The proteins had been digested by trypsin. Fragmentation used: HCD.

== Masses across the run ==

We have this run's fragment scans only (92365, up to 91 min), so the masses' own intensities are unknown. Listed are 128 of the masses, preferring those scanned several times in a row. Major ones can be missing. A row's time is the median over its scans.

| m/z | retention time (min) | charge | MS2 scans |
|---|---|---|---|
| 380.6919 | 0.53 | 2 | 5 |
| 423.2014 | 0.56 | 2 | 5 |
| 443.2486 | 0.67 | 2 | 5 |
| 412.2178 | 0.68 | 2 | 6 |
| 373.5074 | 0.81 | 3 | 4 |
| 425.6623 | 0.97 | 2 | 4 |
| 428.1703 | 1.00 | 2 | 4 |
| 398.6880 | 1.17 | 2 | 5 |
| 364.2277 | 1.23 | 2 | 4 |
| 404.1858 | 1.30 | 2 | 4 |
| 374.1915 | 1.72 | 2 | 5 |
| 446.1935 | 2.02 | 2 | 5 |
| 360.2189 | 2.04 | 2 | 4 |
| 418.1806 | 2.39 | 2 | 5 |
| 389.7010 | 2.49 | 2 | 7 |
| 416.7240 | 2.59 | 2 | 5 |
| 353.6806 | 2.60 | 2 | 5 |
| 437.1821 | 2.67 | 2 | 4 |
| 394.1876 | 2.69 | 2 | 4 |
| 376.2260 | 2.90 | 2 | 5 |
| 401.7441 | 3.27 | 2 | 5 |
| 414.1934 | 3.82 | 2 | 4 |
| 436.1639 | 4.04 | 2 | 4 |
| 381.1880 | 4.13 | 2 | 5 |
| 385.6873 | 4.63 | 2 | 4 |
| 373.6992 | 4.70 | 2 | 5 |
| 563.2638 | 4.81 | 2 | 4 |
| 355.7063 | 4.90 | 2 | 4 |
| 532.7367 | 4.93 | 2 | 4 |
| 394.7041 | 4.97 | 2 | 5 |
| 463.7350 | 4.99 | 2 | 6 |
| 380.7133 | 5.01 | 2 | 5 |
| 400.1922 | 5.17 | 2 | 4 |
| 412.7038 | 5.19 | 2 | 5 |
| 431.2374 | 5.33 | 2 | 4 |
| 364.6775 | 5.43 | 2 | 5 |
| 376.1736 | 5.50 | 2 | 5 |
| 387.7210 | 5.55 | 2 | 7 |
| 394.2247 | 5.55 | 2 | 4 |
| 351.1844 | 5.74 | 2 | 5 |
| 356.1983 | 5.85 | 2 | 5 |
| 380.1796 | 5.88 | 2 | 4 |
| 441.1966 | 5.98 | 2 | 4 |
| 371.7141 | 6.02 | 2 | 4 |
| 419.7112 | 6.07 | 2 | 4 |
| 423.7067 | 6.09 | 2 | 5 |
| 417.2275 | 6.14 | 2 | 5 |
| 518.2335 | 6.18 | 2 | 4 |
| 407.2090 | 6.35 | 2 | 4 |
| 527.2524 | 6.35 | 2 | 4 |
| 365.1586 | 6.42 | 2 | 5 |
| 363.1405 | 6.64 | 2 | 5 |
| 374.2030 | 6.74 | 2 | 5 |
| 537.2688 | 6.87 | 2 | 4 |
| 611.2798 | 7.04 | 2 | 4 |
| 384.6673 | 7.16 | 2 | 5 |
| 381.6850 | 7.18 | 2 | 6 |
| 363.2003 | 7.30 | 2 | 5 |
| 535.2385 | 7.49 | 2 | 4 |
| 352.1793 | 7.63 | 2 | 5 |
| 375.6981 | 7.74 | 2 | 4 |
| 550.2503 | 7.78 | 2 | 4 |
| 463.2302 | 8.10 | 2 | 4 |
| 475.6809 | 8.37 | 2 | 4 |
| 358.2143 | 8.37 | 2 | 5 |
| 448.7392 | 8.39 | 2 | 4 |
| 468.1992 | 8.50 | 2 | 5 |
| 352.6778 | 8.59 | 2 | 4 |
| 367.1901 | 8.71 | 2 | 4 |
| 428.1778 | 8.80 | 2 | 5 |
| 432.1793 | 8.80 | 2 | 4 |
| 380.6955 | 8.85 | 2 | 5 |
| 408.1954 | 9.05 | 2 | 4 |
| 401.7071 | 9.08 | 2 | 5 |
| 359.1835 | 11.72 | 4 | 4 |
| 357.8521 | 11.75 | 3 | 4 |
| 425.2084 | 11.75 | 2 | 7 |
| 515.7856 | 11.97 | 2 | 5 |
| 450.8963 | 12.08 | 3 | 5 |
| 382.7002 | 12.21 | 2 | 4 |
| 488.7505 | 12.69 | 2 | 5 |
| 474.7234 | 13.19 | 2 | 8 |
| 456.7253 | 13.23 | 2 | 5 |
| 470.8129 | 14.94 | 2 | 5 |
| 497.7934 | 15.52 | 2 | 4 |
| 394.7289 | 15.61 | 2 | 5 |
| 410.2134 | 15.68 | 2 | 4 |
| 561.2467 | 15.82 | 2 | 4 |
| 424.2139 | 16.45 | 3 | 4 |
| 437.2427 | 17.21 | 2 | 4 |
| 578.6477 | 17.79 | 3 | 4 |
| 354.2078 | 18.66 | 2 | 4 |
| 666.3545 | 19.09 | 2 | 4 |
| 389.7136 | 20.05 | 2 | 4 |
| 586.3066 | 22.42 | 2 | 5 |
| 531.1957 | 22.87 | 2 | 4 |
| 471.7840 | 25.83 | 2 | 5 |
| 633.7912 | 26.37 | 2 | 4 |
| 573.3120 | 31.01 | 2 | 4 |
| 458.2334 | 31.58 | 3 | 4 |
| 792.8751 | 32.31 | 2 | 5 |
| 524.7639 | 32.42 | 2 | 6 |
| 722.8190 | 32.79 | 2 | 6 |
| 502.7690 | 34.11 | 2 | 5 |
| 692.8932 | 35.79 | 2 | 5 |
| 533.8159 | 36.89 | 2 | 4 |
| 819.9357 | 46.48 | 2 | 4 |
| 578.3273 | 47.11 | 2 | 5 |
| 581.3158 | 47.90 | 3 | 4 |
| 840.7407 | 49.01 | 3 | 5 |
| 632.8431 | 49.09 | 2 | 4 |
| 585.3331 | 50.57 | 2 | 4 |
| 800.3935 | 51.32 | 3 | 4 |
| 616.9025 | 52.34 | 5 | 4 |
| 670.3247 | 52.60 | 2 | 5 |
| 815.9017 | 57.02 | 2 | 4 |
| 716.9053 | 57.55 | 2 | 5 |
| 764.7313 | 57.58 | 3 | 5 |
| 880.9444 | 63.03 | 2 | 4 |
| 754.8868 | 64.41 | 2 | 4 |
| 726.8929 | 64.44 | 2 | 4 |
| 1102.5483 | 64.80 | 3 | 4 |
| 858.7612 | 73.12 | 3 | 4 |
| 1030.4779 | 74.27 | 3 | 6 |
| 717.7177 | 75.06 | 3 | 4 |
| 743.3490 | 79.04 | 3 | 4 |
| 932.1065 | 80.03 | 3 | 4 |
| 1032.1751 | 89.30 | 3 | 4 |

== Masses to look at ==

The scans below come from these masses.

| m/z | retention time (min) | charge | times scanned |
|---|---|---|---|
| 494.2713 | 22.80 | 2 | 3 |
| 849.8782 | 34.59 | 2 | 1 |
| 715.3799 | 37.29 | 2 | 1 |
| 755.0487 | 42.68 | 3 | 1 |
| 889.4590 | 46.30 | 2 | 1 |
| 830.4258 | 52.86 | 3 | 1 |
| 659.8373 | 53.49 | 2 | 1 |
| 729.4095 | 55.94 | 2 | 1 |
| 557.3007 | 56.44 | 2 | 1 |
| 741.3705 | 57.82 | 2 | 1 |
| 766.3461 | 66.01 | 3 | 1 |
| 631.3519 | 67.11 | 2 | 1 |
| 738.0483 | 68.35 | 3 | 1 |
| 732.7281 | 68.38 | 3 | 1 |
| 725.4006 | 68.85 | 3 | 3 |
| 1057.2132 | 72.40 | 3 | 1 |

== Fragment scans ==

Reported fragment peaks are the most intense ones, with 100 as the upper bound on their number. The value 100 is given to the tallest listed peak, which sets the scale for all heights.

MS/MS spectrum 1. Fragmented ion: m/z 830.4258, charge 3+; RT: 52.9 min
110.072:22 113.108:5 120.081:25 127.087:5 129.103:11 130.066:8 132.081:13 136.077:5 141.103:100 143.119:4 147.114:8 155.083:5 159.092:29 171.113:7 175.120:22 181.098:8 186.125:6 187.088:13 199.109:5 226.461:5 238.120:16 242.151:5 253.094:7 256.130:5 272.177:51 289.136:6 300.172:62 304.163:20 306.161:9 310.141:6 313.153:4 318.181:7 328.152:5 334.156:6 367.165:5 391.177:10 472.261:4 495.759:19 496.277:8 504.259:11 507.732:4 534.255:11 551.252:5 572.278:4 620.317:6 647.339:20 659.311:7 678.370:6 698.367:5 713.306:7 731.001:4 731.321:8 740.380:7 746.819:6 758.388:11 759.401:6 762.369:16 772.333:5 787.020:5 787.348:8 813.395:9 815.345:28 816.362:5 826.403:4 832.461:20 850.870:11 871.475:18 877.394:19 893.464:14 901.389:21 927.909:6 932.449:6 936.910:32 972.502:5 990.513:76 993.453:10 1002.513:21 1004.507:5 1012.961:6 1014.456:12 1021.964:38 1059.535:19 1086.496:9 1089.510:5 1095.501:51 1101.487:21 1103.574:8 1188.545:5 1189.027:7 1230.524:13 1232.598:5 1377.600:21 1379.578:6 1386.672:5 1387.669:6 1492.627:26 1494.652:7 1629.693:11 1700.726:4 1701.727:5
Fragment ions:
- 147.114: y1
- 678.370: y6
- 893.464: y8
- 990.513: y9
- 495.759: y9 2+
- 572.278: b5
- 659.311: b6
- 758.388: b7
- 871.475: b8
- 1002.513: b9
- 1059.535: b10
- 1386.672: b13
- 129.103: y1-H2O
- 972.502: y9-H2O
- 740.380: b7-H2O
- 620.317: b12-H2O 2+
- 238.120: internal GPT-H2O
- 256.130: internal GPT
- 310.141: internal PTE-H2O
- 313.153: internal PSQ
- 328.152: internal PTE
- 110.072: imm(H)
- 120.081: imm(F)
- 1387.669: b13 13C
Candidate: FSLSHSVLMGPTELPSQSTETIK (0.99)

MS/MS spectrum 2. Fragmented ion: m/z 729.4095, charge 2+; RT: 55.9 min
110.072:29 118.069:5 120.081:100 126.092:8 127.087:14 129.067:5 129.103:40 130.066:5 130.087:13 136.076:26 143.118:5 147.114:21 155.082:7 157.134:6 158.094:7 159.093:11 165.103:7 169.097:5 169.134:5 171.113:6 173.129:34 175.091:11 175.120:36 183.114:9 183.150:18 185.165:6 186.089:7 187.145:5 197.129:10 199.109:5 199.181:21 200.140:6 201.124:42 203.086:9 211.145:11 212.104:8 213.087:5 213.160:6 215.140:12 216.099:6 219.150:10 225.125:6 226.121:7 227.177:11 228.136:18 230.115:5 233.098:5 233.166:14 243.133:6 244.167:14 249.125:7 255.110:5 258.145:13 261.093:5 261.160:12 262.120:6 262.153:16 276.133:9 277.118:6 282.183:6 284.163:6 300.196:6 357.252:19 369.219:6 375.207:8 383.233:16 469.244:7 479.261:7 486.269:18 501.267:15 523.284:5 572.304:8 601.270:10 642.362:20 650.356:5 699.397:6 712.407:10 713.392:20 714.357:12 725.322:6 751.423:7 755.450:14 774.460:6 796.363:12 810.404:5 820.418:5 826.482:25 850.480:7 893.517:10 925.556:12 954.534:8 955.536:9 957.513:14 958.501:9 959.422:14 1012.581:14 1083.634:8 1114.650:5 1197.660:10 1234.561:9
Fragment ions:
- 175.120: y1
- 486.269: y4
- 642.362: y6
- 755.450: y7
- 826.482: y8
- 925.556: y9
- 1012.581: y10
- 1083.634: y11
- 1197.660: y12
- 261.160: b2
- 375.207: b3
- 158.094: y1-NH3
- 469.244: y4-NH3
- 369.219: y7-H2O 2+
- 954.534: b10-H2O
- 955.536: b10-NH3
- 233.166: a2
- 258.145: internal ASV
- 120.081: imm(F)
Candidate: IFNASVALGVPVDR (0.99)

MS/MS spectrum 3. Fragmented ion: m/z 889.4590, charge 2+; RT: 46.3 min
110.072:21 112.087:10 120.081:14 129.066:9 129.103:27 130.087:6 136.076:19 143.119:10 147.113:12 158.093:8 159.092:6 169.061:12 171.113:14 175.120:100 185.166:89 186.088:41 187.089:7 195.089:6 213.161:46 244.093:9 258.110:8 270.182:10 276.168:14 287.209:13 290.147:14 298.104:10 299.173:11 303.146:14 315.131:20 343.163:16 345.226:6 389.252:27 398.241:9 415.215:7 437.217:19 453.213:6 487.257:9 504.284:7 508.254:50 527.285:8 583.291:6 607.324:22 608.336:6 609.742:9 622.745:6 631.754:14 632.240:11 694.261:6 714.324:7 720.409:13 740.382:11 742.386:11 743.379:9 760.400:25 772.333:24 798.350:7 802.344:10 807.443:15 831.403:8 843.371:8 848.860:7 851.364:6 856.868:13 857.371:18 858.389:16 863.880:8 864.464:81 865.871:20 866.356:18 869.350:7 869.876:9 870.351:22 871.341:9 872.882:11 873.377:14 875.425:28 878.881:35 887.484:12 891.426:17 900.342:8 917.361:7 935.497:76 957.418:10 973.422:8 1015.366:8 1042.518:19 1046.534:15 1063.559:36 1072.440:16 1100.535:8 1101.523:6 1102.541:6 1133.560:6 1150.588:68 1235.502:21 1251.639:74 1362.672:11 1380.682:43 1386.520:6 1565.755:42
Fragment ions:
- 175.120: y1
- 290.147: y2
- 437.217: y3
- 508.254: y4
- 607.324: y5
- 720.409: y6
- 807.443: y7
- 864.464: y8
- 935.497: y9
- 1063.559: y10
- 1150.588: y11
- 1251.639: y12
- 1380.682: y13
- 1565.755: y15
- 213.161: b2
- 270.182: b3
- 398.241: b4
- 527.285: b5
- 158.093: y1-NH3
- 1046.534: y10-NH3
- 1133.560: y11-NH3
- 1362.672: y13-H2O
- 185.166: a2
- 129.066: internal AG
- 143.119: internal IG-CO
- 171.113: internal IG
- 186.088: internal GQ
- 258.110: internal QE
- 299.173: internal IGQ
- 315.131: internal GQE
- 112.087: imm(R-NH3)
- 120.081: imm(F)
Candidate: VIGQETSQAGSLVAFDR (0.99)

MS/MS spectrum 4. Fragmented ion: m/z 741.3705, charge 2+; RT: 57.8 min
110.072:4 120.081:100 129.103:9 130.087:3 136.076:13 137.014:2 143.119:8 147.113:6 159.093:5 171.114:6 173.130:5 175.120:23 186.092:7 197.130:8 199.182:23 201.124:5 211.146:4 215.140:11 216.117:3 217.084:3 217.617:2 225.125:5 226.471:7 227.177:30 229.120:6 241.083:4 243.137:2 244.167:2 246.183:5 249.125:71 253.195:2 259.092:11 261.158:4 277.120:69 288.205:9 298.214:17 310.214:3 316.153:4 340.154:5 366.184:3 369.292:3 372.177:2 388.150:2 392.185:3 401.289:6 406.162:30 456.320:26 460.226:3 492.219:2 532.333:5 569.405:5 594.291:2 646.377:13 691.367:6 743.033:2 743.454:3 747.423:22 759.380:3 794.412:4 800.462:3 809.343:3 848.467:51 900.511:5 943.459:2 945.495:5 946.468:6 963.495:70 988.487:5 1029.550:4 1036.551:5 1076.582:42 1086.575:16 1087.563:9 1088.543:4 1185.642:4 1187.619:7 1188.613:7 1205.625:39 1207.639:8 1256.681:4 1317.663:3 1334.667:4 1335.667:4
Fragment ions:
- 175.120: y1
- 288.205: y2
- 401.289: y3
- 532.333: y4
- 646.377: y5
- 747.423: y6
- 848.467: y7
- 963.495: y8
- 1076.582: y9
- 1205.625: y10
- 1334.667: y11
- 277.120: b2
- 406.162: b3
- 945.495: y8-H2O
- 946.468: y8-NH3
- 1187.619: y10-H2O
- 1188.613: y10-NH3
- 388.150: b3-H2O
- 249.125: a2
- 201.124: internal LD-CO
- 215.140: internal EL-CO
- 217.084: internal DT
- 225.125: internal EL-H2O
- 229.120: internal LD
- 241.083: internal EE-H2O
- 243.137: internal EL
- 259.092: internal EE
- 372.177: internal EEL
- 460.226: internal TNML
- 120.081: imm(F)
- 1335.667: y11 13C
Candidate: FEELDTTNMLLR (0.99)
Likely interfering peptide: LLAVGETDDIPLVK (2+, m/z 741.93): y1 147.113, b2 227.177, y2 246.183, b3 298.214, y4 456.320, y5 569.405, y8 900.511, y9 1029.550, y10 1086.575, y11 1185.642, y12 1256.681

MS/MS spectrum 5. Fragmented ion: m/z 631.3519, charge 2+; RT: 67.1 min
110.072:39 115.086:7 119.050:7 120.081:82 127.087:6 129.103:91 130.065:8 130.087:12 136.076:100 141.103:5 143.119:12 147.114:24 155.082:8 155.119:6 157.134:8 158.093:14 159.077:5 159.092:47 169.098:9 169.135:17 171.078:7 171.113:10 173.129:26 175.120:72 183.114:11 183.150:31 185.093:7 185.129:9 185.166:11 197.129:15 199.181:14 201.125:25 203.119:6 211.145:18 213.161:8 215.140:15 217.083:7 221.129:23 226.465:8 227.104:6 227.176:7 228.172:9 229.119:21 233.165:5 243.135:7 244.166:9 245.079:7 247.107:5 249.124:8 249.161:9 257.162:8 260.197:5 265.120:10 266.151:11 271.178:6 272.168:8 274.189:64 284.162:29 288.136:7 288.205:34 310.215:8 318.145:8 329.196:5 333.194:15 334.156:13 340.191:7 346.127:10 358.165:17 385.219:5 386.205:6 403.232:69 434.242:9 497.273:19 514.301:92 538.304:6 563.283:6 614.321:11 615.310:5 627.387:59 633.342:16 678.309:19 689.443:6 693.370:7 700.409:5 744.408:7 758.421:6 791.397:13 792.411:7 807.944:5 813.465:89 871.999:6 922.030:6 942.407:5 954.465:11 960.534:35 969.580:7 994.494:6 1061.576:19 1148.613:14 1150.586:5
Fragment ions:
- 175.120: y1
- 288.205: y2
- 514.301: y4
- 627.387: y5
- 813.465: y6
- 960.534: y7
- 1061.576: y8
- 1148.613: y9
- 201.125: b2
- 158.093: y1-NH3
- 271.178: y2-NH3
- 497.273: y4-NH3
- 183.114: b2-H2O
- 284.162: b3-H2O
- 173.129: a2
- 120.081: imm(F)
- 159.092: imm(W)
Candidate: LSTFWLPELR (0.99)

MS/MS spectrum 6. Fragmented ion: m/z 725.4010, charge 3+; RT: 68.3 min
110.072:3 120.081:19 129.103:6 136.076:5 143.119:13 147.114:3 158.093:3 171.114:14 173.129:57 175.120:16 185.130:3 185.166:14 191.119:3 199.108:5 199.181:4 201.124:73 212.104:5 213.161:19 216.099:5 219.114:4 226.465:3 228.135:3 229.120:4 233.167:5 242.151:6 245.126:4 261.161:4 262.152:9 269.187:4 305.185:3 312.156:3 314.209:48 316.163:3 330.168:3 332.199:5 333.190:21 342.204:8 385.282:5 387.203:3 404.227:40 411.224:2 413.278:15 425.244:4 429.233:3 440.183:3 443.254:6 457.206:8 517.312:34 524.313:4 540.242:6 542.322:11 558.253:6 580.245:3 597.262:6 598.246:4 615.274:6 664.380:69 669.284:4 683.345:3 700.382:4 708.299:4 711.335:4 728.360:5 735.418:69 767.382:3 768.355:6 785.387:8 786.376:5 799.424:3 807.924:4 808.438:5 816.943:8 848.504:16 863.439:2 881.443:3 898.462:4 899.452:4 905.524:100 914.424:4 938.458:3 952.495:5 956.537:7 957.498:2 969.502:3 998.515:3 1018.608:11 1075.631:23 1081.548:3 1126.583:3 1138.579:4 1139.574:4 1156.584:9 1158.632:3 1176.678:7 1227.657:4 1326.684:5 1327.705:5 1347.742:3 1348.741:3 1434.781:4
Fragment ions:
- 175.120: y1
- 262.152: y2
- 333.190: y3
- 404.227: y4
- 517.312: y5
- 664.380: y6
- 735.418: y7
- 848.504: y8
- 905.524: y9
- 1018.608: y10
- 1075.631: y11
- 1176.678: y12
- 1347.742: y14
- 1434.781: y15
- 816.943: y17 2+
- 201.124: b2
- 314.209: b3
- 413.278: b4
- 542.322: b5
- 998.515: b10
- 1156.584: b12
- 1326.684: b14
- 158.093: y1-NH3
- 245.126: y2-NH3
- 316.163: y3-NH3
- 387.203: y4-NH3
- 524.313: b5-H2O
- 1081.548: b11-H2O
- 1138.579: b12-H2O
- 173.129: a2
- 385.282: a4
- 143.119: internal GI-CO
- 171.114: internal GI
- 185.130: internal LA
- 185.166: internal VL-CO
- 191.119: internal AF-CO
- 199.108: internal PT
- 213.161: internal VL
- 216.099: internal NT
- 219.114: internal AF
- 228.135: internal GIG
- 229.120: internal VE
- 233.167: internal FI-CO
- 242.151: internal GLA
- 261.161: internal FI
- 332.199: internal LAF
- 342.204: internal LVE
- 457.206: internal PTSGN
- 558.253: internal PTSGNT
- 120.081: imm(F)
- 1139.574: b12-H2O 13C
- 1348.741: y14 13C
Candidate: TVLVEPTSGNTGIGLAFIAASR (0.99)

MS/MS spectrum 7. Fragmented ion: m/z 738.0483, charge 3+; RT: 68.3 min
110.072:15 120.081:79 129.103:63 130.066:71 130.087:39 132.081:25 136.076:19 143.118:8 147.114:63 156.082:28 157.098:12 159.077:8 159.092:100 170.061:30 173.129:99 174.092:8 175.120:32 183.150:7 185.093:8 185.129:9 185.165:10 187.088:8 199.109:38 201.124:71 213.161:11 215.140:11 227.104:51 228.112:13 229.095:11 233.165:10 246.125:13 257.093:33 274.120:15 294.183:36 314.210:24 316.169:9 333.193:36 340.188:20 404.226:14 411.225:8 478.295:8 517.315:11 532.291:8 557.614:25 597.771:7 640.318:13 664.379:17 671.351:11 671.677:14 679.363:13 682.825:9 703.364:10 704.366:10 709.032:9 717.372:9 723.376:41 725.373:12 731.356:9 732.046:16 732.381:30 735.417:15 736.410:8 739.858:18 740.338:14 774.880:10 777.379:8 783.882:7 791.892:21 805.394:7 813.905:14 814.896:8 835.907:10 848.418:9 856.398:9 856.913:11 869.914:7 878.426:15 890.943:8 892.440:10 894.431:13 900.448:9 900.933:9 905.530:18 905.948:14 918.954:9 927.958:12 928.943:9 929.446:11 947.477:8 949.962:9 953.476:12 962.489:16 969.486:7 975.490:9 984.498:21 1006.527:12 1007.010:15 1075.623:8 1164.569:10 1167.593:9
Against scan 6, this peptide measures about 37.94 Da heavier. Shared peaks include that scan's y1, y3, y4, y5, y6, y7, y9 and y11.
Fragment ions:
- 175.120: y1
- 333.193: y3
- 404.226: y4
- 517.315: y5
- 664.379: y6
- 735.417: y7
- 905.530: y9
- 1075.623: y11
- 900.448: y18 2+
- 949.962: y19 2+
- 1006.527: y20 2+
- 671.351: y20 3+
- 704.366: y21 3+
- 201.124: b2
- 314.210: b3
- 173.129: a2
- 732.046: parent-H2O 3+
- 732.381: parent-NH3 3+
- 120.081: imm(F)
Candidate: TVLVEPTSGNTGIGLAFIAASR with a calcium ion in place of two protons (+37.947 Da) (unlocalised) (0.90)

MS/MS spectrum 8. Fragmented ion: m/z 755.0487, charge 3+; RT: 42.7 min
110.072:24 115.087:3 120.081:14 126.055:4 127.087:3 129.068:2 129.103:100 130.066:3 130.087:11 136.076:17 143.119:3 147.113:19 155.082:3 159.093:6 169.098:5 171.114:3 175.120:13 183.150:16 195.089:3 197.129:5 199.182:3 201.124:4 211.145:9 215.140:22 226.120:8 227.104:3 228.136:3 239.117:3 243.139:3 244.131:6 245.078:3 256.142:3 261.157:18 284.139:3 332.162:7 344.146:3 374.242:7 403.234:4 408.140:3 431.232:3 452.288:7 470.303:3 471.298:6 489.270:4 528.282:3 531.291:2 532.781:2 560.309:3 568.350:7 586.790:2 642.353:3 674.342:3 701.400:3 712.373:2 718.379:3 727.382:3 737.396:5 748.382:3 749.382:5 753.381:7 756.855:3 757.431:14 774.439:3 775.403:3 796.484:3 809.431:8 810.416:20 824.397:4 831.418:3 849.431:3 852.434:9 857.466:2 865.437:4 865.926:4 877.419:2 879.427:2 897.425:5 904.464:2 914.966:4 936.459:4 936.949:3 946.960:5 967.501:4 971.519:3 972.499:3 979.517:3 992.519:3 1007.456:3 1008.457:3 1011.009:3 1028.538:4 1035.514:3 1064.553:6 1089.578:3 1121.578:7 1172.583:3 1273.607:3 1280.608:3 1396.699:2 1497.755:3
Fragment ions:
- 147.113: y1
- 261.157: y2
- 374.242: y3
- 489.270: y4
- 560.309: y5
- 774.439: y7
- 1035.514: y9
- 1172.583: y10
- 586.790: y10 2+
- 1273.607: y11
- 775.403: y13 2+
- 897.425: y15 2+
- 946.960: y16 2+
- 1011.009: y17 2+
- 674.342: y17 3+
- 470.303: b4
- 877.419: b7
- 852.434: b14 2+
- 129.103: y1-H2O
- 130.087: y1-NH3
- 244.131: y2-NH3
- 971.519: y9-CH4SO
- 914.966: y16-CH4SO 2+
- 452.288: b4-H2O
- 972.499: b8-H2O
- 879.427: b15-NH3 2+
- 936.459: b16-H2O 2+
- 936.949: b16-NH3 2+
- 215.140: a2
- 749.382: parent-NH3 3+
- 344.146: internal VDE
- 408.140: internal DEY
- 110.072: imm(H)
- 136.076: imm(Y)
Candidate: EIKVDEYITHNM(ox)TLADINK (0.99)

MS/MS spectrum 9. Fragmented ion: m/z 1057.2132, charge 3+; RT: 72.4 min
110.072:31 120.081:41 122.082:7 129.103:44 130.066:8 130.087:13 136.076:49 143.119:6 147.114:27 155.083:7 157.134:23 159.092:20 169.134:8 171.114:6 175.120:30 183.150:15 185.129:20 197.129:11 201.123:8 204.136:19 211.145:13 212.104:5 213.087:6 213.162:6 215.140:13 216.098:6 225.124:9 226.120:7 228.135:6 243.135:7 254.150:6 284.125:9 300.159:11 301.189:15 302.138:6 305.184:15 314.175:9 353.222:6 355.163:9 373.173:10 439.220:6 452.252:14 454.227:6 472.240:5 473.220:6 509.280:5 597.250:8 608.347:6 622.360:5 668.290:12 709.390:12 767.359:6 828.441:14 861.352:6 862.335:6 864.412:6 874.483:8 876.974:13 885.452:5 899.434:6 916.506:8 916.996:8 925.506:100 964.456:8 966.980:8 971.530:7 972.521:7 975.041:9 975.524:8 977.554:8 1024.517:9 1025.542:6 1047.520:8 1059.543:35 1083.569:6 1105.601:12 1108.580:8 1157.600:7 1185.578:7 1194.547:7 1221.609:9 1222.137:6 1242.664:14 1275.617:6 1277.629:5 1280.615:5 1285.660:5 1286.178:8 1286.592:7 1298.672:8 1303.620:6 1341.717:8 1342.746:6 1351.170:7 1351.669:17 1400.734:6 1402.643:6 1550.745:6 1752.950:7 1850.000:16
Fragment ions:
- 175.120: y1
- 977.554: y8
- 1105.601: y9
- 1242.664: y10
- 1341.717: y11
- 828.441: y15 2+
- 1752.950: y16
- 876.974: y16 2+
- 1850.000: y17
- 925.506: y17 2+
- 975.041: y18 2+
- 916.506: y17-H2O 2+
- 916.996: y17-NH3 2+
- 861.352: b8-NH3
- 1303.620: b12-NH3
- 1024.517: b20-NH3 2+
- 473.220: internal NNML
- 110.072: imm(H)
- 120.081: imm(F)
- 136.076: imm(Y)
- 159.092: imm(W)
Candidate: WGSTAFNNMLVVPPGSGIVHQVNLEYLAR (0.90)
Likely interfering peptide: ETAAVMQEFTQSGGVRPFGVSLLVAGYDDK (3+, m/z 1058.19): y1 147.114, b3 302.138, b4 373.173, b5 472.240, y5 597.250, y6 668.290, y7 767.359

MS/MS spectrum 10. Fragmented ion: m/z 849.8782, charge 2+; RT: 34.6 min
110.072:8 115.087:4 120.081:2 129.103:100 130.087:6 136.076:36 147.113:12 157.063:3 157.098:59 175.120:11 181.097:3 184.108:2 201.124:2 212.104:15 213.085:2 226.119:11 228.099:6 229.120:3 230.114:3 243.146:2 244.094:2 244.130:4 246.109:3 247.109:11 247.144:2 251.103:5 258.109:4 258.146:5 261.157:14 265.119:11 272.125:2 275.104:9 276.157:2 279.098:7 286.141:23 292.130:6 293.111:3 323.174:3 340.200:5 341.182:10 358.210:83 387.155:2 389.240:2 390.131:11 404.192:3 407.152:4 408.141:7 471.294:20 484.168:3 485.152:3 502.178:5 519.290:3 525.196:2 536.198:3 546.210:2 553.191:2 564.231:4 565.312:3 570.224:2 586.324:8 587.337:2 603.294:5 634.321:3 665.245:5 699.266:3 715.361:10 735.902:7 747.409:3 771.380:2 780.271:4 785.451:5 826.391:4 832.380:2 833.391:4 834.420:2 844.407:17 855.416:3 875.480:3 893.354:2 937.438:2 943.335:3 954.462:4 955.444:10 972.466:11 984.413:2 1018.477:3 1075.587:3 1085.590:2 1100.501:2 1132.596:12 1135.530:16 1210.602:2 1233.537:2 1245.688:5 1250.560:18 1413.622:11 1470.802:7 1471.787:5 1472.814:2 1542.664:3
Fragment ions:
- 147.113: y1
- 261.157: y2
- 358.210: y3
- 471.294: y4
- 586.324: y5
- 715.361: y6
- 844.407: y7
- 972.466: y8
- 1135.530: y9
- 1250.560: y10
- 1413.622: y11
- 1542.664: y12
- 157.098: b2
- 286.141: b3
- 564.231: b5
- 130.087: y1-NH3
- 243.146: y2-H2O
- 244.130: y2-NH3
- 340.200: y3-H2O
- 341.182: y3-NH3
- 826.391: y7-H2O
- 954.462: y8-H2O
- 955.444: y8-NH3
- 1233.537: y10-NH3
- 129.103: a2
- 258.146: a3
- 184.108: internal PN-CO
- 201.124: internal VE-CO
- 212.104: internal PN
- 229.120: internal VE
- 230.114: internal QE-CO
- 251.103: internal YD-CO
- 258.109: internal QE
- 279.098: internal YD
- 292.130: internal YQ
- 387.155: internal QEE
- 390.131: internal EYD-H2O
- 408.141: internal EYD
- 502.178: internal QEED
- 536.198: internal DYQE
- 570.224: internal YDYQ
- 136.076: imm(Y)
Candidate: GVEYDYQEEDLPNK (0.99)

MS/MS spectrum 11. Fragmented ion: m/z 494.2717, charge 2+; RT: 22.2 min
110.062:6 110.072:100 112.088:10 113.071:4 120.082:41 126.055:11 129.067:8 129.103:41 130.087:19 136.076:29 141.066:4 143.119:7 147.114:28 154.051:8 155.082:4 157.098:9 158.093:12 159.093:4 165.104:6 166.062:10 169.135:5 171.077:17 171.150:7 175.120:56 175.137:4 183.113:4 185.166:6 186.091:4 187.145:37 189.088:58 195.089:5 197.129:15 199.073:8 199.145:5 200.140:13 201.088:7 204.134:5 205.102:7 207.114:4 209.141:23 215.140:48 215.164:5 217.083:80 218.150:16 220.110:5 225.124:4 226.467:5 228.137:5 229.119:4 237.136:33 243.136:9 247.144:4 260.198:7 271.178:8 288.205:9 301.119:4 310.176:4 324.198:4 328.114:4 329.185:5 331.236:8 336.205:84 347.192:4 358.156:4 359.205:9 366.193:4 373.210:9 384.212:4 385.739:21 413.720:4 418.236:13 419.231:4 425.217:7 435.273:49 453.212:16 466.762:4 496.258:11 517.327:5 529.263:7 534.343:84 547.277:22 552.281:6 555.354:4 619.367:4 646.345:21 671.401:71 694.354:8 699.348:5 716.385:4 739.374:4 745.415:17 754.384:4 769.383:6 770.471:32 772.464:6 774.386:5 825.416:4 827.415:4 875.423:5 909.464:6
Fragment ions:
- 147.114: y1
- 218.150: y2
- 347.192: y3
- 418.236: y4
- 547.277: y5
- 646.345: y6
- 745.415: y7
- 373.210: y7 2+
- 243.136: b2
- 129.103: y1-H2O
- 130.087: y1-NH3
- 200.140: y2-H2O
- 329.185: y3-H2O
- 529.263: y5-H2O
- 225.124: b2-H2O
- 324.198: b3-H2O
- 215.140: a2
Candidate: EIVVEAEAK (0.99)
Likely interfering peptide: SEVHVFIR (2+, m/z 493.77): y1 175.120, b2 217.083, y2 288.205, y3 435.273, b4 453.212, y4 534.343, b5 552.281, y5 671.401, b6 699.348, y6 770.471

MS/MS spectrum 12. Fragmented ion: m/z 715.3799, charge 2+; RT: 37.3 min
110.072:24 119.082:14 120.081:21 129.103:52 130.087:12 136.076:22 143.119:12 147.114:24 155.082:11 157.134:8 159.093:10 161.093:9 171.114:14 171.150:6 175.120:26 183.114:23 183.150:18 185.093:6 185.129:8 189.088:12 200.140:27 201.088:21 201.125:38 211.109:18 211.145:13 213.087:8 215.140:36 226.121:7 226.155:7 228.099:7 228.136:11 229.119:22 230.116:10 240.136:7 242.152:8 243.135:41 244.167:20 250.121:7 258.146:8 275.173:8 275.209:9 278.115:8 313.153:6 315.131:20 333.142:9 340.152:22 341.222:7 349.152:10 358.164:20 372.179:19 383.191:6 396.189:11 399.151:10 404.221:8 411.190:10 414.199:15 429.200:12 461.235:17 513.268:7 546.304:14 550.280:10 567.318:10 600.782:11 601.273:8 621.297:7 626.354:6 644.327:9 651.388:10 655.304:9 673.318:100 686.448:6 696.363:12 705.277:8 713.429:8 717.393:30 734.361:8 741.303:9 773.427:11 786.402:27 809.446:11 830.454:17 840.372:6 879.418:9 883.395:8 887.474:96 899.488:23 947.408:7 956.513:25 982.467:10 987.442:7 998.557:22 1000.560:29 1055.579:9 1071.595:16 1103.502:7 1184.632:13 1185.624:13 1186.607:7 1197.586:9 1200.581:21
Fragment ions:
- 147.114: y1
- 275.173: y2
- 461.235: y4
- 673.318: y6
- 786.402: y7
- 899.488: y8
- 998.557: y9
- 189.088: b2
- 333.142: b4
- 129.103: y1-H2O
- 130.087: y1-NH3
- 258.146: y2-NH3
- 655.304: y6-H2O
- 228.099: b3-H2O
- 315.131: b4-H2O
- 414.199: b5-H2O
- 513.268: b6-H2O
- 626.354: b7-H2O
- 161.093: a2
- 383.191: internal IPDG
- 399.151: internal PDGE
Candidate: TSGSVVLIPDGEQK (0.99)
Likely interfering peptide: LEEVFLEYEKK (2+, m/z 713.88): b2 243.135, y2 275.209, b3 372.179, y4 567.318, y5 696.363, y6 809.446, y7 956.513, y8 1055.579, y9 1184.632

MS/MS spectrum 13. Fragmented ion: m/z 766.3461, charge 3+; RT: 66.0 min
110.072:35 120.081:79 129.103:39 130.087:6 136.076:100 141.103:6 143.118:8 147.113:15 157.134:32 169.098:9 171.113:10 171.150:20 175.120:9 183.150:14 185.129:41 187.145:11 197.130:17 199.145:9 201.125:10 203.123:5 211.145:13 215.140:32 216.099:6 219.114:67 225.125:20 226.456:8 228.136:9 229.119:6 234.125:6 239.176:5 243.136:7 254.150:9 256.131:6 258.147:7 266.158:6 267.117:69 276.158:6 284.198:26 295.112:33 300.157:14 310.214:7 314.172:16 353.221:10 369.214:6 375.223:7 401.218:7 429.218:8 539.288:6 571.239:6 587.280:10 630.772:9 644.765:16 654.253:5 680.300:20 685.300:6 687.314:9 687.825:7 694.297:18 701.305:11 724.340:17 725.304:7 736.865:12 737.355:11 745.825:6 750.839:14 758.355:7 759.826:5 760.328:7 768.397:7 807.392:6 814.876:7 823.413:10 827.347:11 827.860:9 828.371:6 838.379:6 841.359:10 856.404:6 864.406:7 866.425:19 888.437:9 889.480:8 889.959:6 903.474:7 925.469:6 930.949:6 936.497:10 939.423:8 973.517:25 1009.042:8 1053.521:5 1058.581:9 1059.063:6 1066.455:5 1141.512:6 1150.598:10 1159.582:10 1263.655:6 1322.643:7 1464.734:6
Fragment ions: nothing assigned
Candidate: unknown

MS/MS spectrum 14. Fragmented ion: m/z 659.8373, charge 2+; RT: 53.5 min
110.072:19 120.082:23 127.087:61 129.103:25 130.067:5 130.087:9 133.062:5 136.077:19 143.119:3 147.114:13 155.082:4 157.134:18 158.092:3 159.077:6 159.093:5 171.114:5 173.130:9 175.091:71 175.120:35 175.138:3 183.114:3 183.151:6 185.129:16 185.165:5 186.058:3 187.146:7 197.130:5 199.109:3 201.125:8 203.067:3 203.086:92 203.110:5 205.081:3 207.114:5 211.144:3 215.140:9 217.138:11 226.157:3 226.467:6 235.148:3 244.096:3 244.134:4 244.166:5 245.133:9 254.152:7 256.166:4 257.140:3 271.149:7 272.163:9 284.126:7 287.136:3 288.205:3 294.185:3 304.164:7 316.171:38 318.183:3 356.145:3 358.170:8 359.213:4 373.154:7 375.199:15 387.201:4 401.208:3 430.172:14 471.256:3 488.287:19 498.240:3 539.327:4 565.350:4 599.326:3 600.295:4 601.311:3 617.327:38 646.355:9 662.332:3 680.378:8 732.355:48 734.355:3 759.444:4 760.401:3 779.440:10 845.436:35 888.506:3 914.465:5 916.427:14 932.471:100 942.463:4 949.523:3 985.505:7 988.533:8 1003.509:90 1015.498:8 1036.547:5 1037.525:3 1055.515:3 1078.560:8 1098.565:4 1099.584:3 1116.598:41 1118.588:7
Fragment ions:
- 175.120: y1
- 304.164: y2
- 375.199: y3
- 488.287: y4
- 617.327: y5
- 732.355: y6
- 845.436: y7
- 932.471: y8
- 1003.509: y9
- 1116.598: y10
- 203.086: b2
- 316.171: b3
- 387.201: b4
- 158.092: y1-NH3
- 287.136: y2-NH3
- 358.170: y3-NH3
- 471.256: y4-NH3
- 599.326: y5-H2O
- 600.295: y5-NH3
- 914.465: y8-H2O
- 985.505: y9-H2O
- 1098.565: y10-H2O
- 1099.584: y10-NH3
- 175.091: a2
- 359.213: a4
- 157.134: internal LA-CO
- 159.077: internal AS
- 173.130: internal SL-CO
- 183.114: internal SL-H2O
- 185.129: internal LA
- 201.125: internal SL
- 217.138: internal ML-CO
- 245.133: internal ML
- 254.152: internal LAS-H2O
- 272.163: internal LAS
Candidate: AMLASLDELAER (0.99)

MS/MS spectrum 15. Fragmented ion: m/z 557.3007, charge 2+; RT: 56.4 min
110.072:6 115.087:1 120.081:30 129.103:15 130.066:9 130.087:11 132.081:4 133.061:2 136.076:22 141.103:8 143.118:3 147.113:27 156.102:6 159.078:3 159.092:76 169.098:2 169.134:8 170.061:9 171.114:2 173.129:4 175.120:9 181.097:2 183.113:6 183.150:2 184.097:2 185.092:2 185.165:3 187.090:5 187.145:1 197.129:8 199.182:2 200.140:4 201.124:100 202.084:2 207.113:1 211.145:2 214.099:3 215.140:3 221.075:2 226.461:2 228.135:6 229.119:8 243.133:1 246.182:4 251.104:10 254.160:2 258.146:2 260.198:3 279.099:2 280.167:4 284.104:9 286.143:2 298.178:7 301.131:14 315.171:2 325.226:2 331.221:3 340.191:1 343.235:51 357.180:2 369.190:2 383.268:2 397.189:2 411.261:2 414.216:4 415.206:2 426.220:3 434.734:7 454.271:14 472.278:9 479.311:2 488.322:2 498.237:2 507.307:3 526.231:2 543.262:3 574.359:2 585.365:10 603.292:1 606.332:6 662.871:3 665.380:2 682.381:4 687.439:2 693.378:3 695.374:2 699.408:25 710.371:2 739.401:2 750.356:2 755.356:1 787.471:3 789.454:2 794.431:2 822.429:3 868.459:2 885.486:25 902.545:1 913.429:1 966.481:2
Fragment ions:
- 147.113: y1
- 246.182: y2
- 343.235: y3
- 472.278: y4
- 585.365: y5
- 699.408: y6
- 885.486: y7
- 229.119: b2
- 129.103: y1-H2O
- 130.087: y1-NH3
- 325.226: y3-H2O
- 454.271: y4-H2O
- 682.381: y6-NH3
- 868.459: y7-NH3
- 434.734: y7-NH3 2+
- 397.189: b3-H2O
- 201.124: a2
- 169.134: internal PV-CO
- 197.129: internal PV
- 200.140: internal NI-CO
- 215.140: internal IE-CO
- 228.135: internal NI
- 243.133: internal IE
- 301.131: internal WN
- 340.191: internal IEP
- 357.180: internal NIE
- 414.216: internal IWN
- 543.262: internal WNIE
- 159.092: imm(W)
Candidate: DIWNIEPVK (0.99)

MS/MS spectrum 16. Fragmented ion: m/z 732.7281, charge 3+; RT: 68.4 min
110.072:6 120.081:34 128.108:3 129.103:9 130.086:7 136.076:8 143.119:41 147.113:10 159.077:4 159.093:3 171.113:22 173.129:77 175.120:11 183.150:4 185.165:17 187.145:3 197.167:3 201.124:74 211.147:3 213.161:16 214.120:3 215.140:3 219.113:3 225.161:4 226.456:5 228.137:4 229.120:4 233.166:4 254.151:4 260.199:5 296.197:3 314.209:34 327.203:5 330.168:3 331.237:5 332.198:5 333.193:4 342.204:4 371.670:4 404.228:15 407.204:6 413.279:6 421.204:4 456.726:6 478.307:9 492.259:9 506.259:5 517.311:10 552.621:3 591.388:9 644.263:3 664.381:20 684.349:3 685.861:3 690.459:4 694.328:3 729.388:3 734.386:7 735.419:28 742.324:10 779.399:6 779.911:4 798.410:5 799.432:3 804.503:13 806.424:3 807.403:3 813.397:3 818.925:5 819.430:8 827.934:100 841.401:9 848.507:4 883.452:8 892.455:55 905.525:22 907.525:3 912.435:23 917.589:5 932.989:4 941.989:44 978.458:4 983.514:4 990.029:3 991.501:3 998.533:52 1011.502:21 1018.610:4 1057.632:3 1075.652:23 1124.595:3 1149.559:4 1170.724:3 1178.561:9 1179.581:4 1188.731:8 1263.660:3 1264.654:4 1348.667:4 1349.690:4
Fragment ions: nothing assigned
Candidate: not identified

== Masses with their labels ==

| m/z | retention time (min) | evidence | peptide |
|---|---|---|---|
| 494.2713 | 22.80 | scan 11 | EIVVEAEAK |
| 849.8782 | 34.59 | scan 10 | GVEYDYQEEDLPNK |
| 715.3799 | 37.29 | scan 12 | TSGSVVLIPDGEQK |
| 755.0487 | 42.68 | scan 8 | EIKVDEYITHNM(ox)TLADINK |
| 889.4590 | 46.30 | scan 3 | VIGQETSQAGSLVAFDR |
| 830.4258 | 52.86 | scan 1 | FSLSHSVLMGPTELPSQSTETIK |
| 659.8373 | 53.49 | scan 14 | AMLASLDELAER |
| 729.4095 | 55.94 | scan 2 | IFNASVALGVPVDR |
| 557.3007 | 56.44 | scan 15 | DIWNIEPVK |
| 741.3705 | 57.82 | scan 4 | FEELDTTNMLLR |
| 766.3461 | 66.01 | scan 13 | unlabelled |
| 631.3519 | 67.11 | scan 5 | LSTFWLPELR |
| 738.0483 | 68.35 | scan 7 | TVLVEPTSGNTGIGLAFIAASR with a calcium ion in place of two protons (+37.947 Da); the site is not settled |
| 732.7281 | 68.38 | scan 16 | unlabelled |
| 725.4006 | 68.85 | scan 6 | TVLVEPTSGNTGIGLAFIAASR |
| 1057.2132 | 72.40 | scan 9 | WGSTAFNNMLVVPPGSGIVHQVNLEYLAR |